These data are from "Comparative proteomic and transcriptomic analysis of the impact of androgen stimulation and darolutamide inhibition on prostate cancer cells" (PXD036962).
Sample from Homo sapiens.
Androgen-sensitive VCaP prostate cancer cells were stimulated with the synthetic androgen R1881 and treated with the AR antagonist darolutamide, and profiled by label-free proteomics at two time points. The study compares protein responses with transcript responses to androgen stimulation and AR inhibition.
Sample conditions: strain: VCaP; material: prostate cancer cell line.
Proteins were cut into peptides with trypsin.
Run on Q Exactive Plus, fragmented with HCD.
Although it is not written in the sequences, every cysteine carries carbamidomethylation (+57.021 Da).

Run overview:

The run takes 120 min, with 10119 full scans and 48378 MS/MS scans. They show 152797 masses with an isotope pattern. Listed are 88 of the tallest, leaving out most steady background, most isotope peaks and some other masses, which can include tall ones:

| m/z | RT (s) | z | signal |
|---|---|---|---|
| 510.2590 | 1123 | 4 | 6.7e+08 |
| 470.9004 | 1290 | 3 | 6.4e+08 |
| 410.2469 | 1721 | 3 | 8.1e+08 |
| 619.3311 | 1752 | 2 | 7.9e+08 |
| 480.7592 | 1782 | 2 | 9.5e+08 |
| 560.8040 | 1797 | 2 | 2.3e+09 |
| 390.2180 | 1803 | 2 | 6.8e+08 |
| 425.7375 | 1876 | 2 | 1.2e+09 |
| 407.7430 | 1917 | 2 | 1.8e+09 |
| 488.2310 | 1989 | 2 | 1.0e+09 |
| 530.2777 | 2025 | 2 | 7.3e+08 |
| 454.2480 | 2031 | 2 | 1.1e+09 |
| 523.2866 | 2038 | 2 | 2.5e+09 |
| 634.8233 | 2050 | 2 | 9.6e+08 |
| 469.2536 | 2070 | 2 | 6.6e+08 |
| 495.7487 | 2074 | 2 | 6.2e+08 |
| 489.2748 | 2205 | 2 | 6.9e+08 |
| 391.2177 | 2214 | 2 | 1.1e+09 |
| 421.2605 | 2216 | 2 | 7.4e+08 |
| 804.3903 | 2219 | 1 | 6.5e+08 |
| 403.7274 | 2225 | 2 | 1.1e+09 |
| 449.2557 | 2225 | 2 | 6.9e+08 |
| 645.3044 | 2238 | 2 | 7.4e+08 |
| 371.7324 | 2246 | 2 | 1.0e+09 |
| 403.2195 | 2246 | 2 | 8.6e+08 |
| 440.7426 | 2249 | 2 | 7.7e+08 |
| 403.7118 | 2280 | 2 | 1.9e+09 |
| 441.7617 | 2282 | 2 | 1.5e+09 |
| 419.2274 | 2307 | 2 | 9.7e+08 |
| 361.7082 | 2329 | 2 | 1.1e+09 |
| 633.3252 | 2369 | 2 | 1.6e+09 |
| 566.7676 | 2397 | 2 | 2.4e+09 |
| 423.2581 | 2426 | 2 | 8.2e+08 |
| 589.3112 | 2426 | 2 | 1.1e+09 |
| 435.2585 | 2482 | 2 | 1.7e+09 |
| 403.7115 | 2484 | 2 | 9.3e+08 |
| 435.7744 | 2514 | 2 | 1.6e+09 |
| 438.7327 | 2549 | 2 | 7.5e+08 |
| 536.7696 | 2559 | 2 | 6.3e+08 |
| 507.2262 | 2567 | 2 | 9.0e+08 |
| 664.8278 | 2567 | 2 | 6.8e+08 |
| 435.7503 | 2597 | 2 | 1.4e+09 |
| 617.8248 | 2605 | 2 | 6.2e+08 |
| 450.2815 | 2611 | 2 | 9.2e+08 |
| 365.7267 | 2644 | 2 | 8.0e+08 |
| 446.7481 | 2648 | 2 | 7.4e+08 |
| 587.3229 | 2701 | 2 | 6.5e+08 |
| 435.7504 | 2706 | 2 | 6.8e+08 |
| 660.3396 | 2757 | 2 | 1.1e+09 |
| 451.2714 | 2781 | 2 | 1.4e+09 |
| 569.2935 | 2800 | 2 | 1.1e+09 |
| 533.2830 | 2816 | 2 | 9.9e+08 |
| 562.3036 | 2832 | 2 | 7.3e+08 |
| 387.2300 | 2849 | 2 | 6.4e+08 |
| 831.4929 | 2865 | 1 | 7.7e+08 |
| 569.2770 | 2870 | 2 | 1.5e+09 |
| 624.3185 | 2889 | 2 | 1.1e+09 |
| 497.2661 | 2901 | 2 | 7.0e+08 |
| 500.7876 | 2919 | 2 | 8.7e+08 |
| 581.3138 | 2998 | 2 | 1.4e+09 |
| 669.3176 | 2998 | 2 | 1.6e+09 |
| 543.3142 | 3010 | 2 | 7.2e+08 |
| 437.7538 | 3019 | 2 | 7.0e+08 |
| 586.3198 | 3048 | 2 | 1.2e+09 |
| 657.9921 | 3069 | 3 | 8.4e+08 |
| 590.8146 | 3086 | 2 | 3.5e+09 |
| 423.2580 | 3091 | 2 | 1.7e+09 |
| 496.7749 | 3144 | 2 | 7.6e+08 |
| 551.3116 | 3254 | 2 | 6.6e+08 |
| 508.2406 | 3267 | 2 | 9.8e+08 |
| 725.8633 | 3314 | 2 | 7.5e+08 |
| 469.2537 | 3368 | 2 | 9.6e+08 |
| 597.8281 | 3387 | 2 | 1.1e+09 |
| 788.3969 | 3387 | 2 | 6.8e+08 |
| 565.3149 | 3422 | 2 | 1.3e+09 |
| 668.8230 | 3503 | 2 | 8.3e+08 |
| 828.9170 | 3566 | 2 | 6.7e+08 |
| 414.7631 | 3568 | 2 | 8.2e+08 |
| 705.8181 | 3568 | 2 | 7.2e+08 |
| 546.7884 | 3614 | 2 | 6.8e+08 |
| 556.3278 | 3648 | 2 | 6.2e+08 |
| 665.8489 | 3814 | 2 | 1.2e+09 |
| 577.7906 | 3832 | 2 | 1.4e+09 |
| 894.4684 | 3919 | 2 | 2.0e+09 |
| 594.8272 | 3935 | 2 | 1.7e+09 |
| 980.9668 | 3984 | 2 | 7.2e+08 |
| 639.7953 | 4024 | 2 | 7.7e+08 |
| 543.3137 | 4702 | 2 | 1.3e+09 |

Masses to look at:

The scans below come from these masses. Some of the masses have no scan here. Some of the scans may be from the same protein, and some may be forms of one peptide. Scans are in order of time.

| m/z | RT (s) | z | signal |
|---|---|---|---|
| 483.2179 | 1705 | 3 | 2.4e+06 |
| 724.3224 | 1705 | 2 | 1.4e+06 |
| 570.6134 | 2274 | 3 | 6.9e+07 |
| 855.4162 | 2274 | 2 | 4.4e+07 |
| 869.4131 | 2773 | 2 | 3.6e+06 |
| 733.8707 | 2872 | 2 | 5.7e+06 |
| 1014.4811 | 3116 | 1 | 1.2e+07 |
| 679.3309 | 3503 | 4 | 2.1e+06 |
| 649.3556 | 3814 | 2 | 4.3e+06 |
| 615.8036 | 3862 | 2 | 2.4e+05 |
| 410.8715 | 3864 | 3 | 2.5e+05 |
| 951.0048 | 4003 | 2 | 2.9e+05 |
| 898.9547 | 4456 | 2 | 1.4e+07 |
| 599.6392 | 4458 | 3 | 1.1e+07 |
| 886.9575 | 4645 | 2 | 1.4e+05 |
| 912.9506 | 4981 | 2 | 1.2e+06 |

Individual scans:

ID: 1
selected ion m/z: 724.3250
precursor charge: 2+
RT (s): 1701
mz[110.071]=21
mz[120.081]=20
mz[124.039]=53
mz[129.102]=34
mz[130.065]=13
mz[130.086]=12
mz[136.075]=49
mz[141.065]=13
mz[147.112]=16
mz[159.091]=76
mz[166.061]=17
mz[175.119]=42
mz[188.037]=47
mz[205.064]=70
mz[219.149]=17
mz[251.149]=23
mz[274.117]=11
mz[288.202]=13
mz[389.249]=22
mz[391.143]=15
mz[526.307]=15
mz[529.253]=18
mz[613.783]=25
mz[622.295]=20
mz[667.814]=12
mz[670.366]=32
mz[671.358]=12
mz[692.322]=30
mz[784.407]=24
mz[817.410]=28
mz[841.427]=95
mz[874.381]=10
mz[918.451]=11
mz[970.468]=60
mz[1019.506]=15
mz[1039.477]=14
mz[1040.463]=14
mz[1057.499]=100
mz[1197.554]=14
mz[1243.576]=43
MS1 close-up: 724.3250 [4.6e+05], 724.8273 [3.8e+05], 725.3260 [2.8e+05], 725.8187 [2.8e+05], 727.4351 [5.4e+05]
Ions assigned: 1057.499 -> y10, 841.427 -> y8, 159.091 -> immonium W, 205.064 -> b2, 970.468 -> y9, 1243.576 -> y11, 175.119 -> y1, 670.366 -> y6, 692.322 -> precursor-CH4SO²⁺, 613.783 -> y11-NH3²⁺, 784.407 -> y7, 389.249 -> y3, 110.071 -> immonium H, 622.295 -> y11²⁺, 529.253 -> y10²⁺, 391.143 -> b3, 526.307 -> y4, 1040.463 -> y10-NH3, 141.065 -> b2-CH4SO, 288.202 -> y2, 274.117 -> WS internal
Assignment: GM[+15.9949]WSEGNGSHTIR, 99%

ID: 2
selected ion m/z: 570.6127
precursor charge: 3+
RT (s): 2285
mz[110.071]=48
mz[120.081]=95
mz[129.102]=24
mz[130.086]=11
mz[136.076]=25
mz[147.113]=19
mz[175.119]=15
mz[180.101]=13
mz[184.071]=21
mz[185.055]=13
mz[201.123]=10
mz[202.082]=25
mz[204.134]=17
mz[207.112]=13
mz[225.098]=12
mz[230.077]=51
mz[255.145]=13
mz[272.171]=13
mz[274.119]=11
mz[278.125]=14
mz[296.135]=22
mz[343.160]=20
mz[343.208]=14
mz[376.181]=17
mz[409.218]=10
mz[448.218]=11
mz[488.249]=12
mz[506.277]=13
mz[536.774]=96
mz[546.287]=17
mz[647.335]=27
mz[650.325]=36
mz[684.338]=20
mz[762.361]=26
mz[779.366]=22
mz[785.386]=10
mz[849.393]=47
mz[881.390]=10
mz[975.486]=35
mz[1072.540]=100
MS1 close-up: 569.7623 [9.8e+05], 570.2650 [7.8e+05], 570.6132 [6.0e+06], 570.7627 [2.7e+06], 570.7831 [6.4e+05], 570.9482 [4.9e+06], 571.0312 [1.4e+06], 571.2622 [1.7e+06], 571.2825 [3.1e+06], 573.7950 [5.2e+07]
Ions assigned: 1072.540 -> y10, 536.774 -> y10²⁺, 230.077 -> b2, 110.071 -> immonium H, 650.325 -> y6, 975.486 -> y9, 202.082 -> a2, 136.076 -> immonium Y, 296.135 -> ASH internal, 779.366 -> y7, 343.160 -> b3, 684.338 -> y13²⁺, 175.119 -> y1, 278.125 -> ASH-H2O internal, 343.208 -> y3, 255.145 -> y2-NH3, 272.171 -> y2, 225.098 -> SH internal, 488.249 -> y9²⁺, 409.218 -> IASH internal
Assignment: NDIASHPPVEGSYAPR, 99%

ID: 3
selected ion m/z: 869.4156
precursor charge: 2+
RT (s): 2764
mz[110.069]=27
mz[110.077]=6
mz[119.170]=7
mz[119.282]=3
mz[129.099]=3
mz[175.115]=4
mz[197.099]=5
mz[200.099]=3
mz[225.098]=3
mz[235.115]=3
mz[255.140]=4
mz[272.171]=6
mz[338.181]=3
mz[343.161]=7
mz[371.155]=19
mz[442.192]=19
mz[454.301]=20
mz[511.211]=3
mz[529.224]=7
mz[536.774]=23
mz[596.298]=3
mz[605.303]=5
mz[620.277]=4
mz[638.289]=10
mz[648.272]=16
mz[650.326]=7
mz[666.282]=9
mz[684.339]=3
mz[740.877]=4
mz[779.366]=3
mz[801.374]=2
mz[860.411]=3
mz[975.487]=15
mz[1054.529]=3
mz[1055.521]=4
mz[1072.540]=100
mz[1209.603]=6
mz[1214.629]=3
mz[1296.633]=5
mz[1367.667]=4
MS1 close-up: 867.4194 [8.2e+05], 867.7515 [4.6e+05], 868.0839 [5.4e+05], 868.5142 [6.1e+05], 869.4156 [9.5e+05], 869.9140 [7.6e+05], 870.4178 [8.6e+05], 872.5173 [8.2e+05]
Against scan 2, the neutral mass is about 28.00 Da heavier. The peaks in common include that scan's y2, y6, y7, y9, y10, y10²⁺ and y13²⁺. Shifted by that mass: scan 2's b3 to 371.155.
Ions assigned: 1072.540 -> y10, 110.069 -> immonium H, 536.774 -> y10²⁺, 442.192 -> b4, 371.155 -> b3, 648.272 -> b6-H2O, 975.487 -> y9, 638.289 -> a6, 666.282 -> b6, 650.326 -> y6, 343.161 -> a3, 529.224 -> b5, 272.171 -> y2, 1209.603 -> y11, 605.303 -> y11²⁺, 1296.633 -> y12, 740.877 -> y14²⁺, 1367.667 -> y13, 1055.521 -> y10-NH3, 225.098 -> SH internal, 860.411 -> precursor-H2O²⁺, 596.298 -> y11-H2O²⁺, 779.366 -> y7, 1054.529 -> y10-H2O, 684.339 -> y13²⁺, 511.211 -> b5-H2O
Assignment: [+27.9949]-NDIASHPPVEGSYAPR, 85%

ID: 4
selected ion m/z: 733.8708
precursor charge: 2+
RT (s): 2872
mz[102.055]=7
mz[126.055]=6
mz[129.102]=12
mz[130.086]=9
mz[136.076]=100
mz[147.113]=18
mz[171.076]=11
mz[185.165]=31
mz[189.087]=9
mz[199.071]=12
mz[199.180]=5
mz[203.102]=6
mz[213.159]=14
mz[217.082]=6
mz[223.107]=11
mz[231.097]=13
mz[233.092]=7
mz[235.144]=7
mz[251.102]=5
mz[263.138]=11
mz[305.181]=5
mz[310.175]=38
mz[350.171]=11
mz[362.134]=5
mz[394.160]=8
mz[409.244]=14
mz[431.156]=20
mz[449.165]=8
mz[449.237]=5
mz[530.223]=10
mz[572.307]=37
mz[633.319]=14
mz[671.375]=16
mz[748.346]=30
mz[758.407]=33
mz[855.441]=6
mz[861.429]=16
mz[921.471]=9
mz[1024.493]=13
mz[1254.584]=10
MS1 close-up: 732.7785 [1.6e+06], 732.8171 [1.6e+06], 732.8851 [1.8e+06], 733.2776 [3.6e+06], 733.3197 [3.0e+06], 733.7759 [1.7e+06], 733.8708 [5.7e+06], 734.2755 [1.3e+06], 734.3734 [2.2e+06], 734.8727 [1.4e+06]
Ions assigned: 136.076 -> immonium Y, 185.165 -> a2, 748.346 -> y7, 147.113 -> y1, 861.429 -> y8, 213.159 -> b2, 633.319 -> y6, 231.097 -> TE internal, 1024.493 -> y9, 129.102 -> y1-H2O, 199.071 -> ES-H2O internal, 1254.584 -> y11, 189.087 -> ES-CO internal, 130.086 -> y1-NH3, 394.160 -> TEY internal, 102.055 -> immonium E, 217.082 -> ES internal, 203.102 -> TE-CO internal, 305.181 -> y3
Assignment: VITEYLN[+0.9840]AQESAK, 99%

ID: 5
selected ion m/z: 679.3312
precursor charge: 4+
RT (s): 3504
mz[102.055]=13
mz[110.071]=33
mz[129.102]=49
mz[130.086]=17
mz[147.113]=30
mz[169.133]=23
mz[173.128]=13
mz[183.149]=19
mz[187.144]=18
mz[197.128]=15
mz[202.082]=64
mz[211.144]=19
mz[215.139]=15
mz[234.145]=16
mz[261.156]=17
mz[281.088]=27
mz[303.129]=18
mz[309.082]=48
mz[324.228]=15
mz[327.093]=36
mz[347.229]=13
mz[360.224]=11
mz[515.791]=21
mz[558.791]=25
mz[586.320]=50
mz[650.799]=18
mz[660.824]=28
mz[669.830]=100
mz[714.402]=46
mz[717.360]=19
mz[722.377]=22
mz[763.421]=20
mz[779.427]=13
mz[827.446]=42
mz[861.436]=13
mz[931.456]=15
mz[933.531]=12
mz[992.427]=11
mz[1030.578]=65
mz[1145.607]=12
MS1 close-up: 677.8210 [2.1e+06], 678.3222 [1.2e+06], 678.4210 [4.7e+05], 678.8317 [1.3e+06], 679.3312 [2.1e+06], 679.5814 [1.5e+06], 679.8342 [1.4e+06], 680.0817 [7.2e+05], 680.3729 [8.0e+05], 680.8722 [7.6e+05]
Ions assigned: 129.102 -> y1-H2O, 714.402 -> y6, 110.071 -> immonium H, 147.113 -> y1, 650.799 -> b10²⁺, 130.086 -> y1-NH3, 102.055 -> a1, 861.436 -> y7, 992.427 -> b16-NH3²⁺
Assignment: EKVWAHYEEQPVEEVM[+15.9949]PVLEEK, 60%

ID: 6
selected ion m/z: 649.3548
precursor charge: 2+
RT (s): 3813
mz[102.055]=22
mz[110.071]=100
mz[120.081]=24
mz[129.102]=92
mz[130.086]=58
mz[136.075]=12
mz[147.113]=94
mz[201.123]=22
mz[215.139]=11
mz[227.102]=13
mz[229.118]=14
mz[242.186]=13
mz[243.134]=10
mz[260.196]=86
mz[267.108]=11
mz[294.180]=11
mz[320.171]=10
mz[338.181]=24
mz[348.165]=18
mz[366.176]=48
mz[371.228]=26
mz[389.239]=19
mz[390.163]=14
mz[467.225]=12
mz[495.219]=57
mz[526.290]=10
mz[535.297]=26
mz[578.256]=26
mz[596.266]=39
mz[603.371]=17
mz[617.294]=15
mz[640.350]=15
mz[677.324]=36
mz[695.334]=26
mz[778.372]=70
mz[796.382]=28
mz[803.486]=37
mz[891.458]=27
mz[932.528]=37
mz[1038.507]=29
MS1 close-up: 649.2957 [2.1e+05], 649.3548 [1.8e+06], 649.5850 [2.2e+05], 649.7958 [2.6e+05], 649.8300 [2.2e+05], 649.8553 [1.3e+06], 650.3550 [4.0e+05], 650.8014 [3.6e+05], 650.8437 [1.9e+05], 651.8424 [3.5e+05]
Ions assigned: 110.071 -> immonium H, 147.113 -> y1, 129.102 -> y1-H2O, 260.196 -> y2, 778.372 -> b7-H2O, 130.086 -> y1-NH3, 495.219 -> b4, 366.176 -> b3, 596.266 -> b5, 932.528 -> y8, 803.486 -> y7, 677.324 -> b6-H2O, 1038.507 -> b9, 796.382 -> b7, 891.458 -> b8-H2O, 695.334 -> b6, 535.297 -> y9²⁺, 578.256 -> b5-H2O, 371.228 -> y3-H2O, 338.181 -> a3, 201.123 -> a2, 102.055 -> immonium E, 389.239 -> y3, 603.371 -> y5, 640.350 -> precursor-H2O²⁺, 229.118 -> b2, 242.186 -> y2-H2O, 467.225 -> a4, 267.108 -> HE internal, 215.139 -> TI internal, 526.290 -> y9-H2O²⁺, 243.134 -> IE internal
Assignment: [+27.9949]-LSHETVTIELK, 90%

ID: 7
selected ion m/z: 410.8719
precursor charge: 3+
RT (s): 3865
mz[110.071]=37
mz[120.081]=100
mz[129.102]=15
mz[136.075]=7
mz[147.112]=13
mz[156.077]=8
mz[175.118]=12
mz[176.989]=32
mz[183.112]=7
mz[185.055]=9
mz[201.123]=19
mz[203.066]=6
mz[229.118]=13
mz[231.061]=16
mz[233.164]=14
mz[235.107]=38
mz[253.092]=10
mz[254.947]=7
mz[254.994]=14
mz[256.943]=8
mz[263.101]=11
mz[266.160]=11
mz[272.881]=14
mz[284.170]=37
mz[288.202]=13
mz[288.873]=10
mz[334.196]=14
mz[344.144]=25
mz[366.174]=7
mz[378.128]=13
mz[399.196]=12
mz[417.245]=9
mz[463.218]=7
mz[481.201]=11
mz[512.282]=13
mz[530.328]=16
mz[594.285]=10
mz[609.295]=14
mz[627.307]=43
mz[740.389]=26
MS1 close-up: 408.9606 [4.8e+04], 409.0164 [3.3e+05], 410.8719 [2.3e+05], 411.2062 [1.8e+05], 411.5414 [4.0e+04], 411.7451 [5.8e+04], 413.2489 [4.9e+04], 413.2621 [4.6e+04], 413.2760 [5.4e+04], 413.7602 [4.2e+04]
Ions assigned: 120.081 -> immonium F, 627.307 -> y5, 235.107 -> DF-CO internal, 284.170 -> y2, 110.071 -> immonium H, 740.389 -> y6, 344.144 -> b3, 201.123 -> a2, 231.061 -> DD internal, 129.102 -> y1-H2O, 609.295 -> y5-H2O, 147.112 -> y1, 378.128 -> DDF internal, 512.282 -> y4, 229.118 -> b2, 399.196 -> y3, 266.160 -> y2-H2O, 263.101 -> DF internal, 481.201 -> DLN[+0.9840]H internal, 253.092 -> N[+0.9840]H internal, 366.174 -> LN[+0.9840]H internal, 203.066 -> DD-CO internal
Assignment: LDDFLDLN[+0.9840]HK, 99%

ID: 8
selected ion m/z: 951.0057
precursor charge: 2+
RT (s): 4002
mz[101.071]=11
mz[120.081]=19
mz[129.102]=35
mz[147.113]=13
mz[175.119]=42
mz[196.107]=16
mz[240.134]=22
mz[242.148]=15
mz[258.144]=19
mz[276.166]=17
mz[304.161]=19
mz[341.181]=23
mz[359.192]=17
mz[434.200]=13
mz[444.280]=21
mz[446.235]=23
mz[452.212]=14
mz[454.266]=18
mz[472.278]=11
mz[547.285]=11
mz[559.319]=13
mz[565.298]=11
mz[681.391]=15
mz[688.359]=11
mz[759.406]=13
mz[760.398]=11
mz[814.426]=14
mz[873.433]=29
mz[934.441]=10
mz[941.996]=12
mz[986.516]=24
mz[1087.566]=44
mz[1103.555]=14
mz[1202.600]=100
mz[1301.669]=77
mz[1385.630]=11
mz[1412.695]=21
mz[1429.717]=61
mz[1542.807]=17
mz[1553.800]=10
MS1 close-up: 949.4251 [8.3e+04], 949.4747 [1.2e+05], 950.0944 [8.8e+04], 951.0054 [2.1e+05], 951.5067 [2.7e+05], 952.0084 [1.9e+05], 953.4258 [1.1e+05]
Ions assigned: 1202.600 -> y11, 1301.669 -> y12, 1429.717 -> y13, 1087.566 -> y10, 175.119 -> y1, 129.102 -> a1, 873.433 -> y8, 986.516 -> y9, 341.181 -> b3-H2O, 446.235 -> y4, 240.134 -> b2-H2O, 444.280 -> a4, 1412.695 -> y13-NH3, 258.144 -> b2, 304.161 -> y2, 454.266 -> b4-H2O, 359.192 -> b3, 1542.807 -> y14, 681.391 -> b6-H2O, 242.148 -> LQ internal, 814.426 -> b7, 559.319 -> y5, 759.406 -> y7, 941.996 -> precursor-H2O²⁺, 472.278 -> b4, 688.359 -> y6, 101.071 -> immonium Q
Assignment: [+27.9949]-KTTLQVDTLNAELAAER, 65% or K[+27.9949]TTLQVDTLNAELAAER, 25%

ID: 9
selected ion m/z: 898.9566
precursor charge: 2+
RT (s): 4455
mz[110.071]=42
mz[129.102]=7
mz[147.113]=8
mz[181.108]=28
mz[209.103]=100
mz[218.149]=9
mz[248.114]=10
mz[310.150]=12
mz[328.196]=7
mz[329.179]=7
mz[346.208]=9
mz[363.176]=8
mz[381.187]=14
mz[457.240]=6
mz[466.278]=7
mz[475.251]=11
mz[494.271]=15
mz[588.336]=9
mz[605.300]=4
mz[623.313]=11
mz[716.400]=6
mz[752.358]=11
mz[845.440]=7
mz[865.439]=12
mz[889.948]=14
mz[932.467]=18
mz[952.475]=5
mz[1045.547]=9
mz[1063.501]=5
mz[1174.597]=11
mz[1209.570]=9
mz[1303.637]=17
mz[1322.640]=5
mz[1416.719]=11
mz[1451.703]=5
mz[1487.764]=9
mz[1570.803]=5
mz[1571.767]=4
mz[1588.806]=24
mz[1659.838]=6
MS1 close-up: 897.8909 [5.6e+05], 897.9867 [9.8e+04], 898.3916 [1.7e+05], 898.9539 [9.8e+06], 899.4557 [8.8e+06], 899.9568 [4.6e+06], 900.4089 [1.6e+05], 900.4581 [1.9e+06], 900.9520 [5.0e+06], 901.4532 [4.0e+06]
Ions assigned: 209.103 -> b2, 110.071 -> immonium H, 181.108 -> a2, 1588.806 -> y14, 932.467 -> y8, 1303.637 -> y11, 494.271 -> b5, 381.187 -> b4, 889.948 -> precursor-H2O²⁺, 310.150 -> b3, 865.439 -> b8, 1416.719 -> y12, 475.251 -> y4, 1174.597 -> y10, 752.358 -> b7, 623.313 -> b6, 218.149 -> y2, 346.208 -> y3, 588.336 -> y5, 1209.570 -> b11, 1045.547 -> y9, 1487.764 -> y13, 363.176 -> b4-H2O, 147.113 -> y1, 328.196 -> y3-H2O, 129.102 -> y1-H2O, 845.440 -> y7, 466.278 -> a5, 329.179 -> y3-NH3, 716.400 -> y6, 457.240 -> y4-H2O, 1659.838 -> y15, 1451.703 -> b13, 1570.803 -> y14-H2O, 952.475 -> b9, 1063.501 -> b10-H2O, 1571.767 -> y14-NH3
Assignment: HATALEELSEQLEQAK, 99%

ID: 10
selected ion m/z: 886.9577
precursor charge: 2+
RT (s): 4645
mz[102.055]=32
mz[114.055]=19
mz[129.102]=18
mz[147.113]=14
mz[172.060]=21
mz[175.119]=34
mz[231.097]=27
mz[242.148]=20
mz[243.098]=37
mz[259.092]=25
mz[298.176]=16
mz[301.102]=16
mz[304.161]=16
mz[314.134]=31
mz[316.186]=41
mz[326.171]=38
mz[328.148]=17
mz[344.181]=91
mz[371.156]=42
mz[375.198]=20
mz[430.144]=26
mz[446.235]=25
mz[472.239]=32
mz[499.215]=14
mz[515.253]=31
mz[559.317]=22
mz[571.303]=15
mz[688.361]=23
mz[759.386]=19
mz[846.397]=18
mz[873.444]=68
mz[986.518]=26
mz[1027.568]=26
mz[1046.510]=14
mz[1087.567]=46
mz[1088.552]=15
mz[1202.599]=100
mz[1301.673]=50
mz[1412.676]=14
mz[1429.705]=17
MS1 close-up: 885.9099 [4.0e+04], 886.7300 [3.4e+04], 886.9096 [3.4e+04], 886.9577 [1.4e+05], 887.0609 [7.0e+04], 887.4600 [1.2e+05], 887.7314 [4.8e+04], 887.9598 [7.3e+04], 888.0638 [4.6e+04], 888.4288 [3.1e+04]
Ions assigned: 1202.599 -> y11, 344.181 -> b3, 873.444 -> y8, 1301.673 -> y12, 1087.567 -> y10, 316.186 -> a3, 326.171 -> b3-H2O, 175.119 -> y1, 102.055 -> a1, 472.239 -> b4, 231.097 -> b2, 986.518 -> y9, 446.235 -> y4, 688.361 -> y6, 559.317 -> y5, 242.148 -> LQ internal, 375.198 -> y3, 759.386 -> y7, 1429.705 -> y13, 304.161 -> y2, 571.303 -> b5, 1412.676 -> y13-NH3
Assignment: [+27.9949]-TTLQVDTLNAELAAER, 85%

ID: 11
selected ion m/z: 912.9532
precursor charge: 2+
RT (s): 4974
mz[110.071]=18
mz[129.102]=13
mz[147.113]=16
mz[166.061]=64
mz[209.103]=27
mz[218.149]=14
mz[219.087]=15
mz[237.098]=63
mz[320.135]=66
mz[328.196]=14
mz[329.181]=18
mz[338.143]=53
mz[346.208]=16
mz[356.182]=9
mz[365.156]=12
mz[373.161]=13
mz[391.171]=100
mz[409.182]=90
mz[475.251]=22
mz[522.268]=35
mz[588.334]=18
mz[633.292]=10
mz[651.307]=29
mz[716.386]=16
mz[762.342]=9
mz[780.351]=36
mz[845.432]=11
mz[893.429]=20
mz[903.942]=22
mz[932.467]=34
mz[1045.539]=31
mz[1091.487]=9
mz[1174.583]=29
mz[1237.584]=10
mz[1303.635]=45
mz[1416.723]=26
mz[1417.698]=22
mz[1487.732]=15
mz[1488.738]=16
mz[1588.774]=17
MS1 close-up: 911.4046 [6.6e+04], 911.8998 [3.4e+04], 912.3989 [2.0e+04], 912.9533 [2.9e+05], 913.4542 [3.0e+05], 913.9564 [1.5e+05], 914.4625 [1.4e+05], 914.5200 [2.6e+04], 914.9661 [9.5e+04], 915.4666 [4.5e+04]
Compared with scan 9, this peptide measures about 27.99 Da heavier. Recurring here: that scan's y5, y6, y7, y8, y9, y10, y11 and y12. Shifted by that mass: scan 9's b2 to 237.098, b3 to 338.143, b4 to 409.182, b5 to 522.268, b6 to 651.307.
Ions assigned: 391.171 -> b4-H2O, 409.182 -> b4, 320.135 -> b3-H2O, 166.061 -> b1, 237.098 -> b2, 338.143 -> b3, 1303.635 -> y11, 780.351 -> b7, 522.268 -> b5, 932.467 -> y8, 1045.539 -> y9, 1174.583 -> y10, 651.307 -> b6, 209.103 -> a2, 1416.723 -> y12, 903.942 -> precursor-H2O²⁺, 475.251 -> y4, 893.429 -> b8, 588.334 -> y5, 329.181 -> y3-NH3, 110.071 -> immonium H, 346.208 -> y3, 716.386 -> y6, 147.113 -> y1, 219.087 -> b2-H2O, 218.149 -> y2, 328.196 -> y3-H2O, 129.102 -> y1-H2O, 845.432 -> y7, 633.292 -> b6-H2O, 1237.584 -> b11, 1091.487 -> b10-H2O, 762.342 -> b7-H2O
Assignment: [+27.9949]-HATALEELSEQLEQAK, 90%

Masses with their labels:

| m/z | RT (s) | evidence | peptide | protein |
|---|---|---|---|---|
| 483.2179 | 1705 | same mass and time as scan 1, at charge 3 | GM[+15.9949]WSEGNGSHTIR | SND1 |
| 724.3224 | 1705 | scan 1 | GM[+15.9949]WSEGNGSHTIR | SND1 |
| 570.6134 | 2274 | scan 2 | NDIASHPPVEGSYAPR | SND1 |
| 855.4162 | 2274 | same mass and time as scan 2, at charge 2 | NDIASHPPVEGSYAPR | SND1 |
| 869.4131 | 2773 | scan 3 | [+27.9949]-NDIASHPPVEGSYAPR | SND1 |
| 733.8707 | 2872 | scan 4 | VITEYLN[+0.9840]AQESAK | SND1 |
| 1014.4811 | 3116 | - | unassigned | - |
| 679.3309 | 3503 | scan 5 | EKVWAHYEEQPVEEVM[+15.9949]PVLEEK (uncertain) | SND1, if the peptide is right |
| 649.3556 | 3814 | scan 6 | [+27.9949]-LSHETVTIELK | SNRPD1 |
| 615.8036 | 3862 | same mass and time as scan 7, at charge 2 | LDDFLDLN[+0.9840]HK | UBLCP1 |
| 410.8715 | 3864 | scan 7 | LDDFLDLN[+0.9840]HK | UBLCP1 |
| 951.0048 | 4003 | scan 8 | [+27.9949]-KTTLQVDTLNAELAAER (site uncertain) | MYH10 |
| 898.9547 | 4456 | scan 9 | HATALEELSEQLEQAK | MYH10 |
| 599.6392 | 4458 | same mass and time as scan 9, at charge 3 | HATALEELSEQLEQAK | MYH10 |
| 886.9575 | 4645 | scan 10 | [+27.9949]-TTLQVDTLNAELAAER | MYH10 |
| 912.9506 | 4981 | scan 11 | [+27.9949]-HATALEELSEQLEQAK | MYH10 |

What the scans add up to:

- Scans 1, 2, 3 and 4: 3 peptides of Staphylococcal nuclease domain-containing protein 1 (SND1, Q7KZF4). These scans cover residues 162-174, 716-731 and 874-886 of its 910 residues. Scan 5 may belong here too.
- Scans 8, 9, 10 and 11: 3 peptides of Myosin-10 (MYH10, P35580). These scans cover residues 1201-1216 and 1761-1777 of its 1976 residues.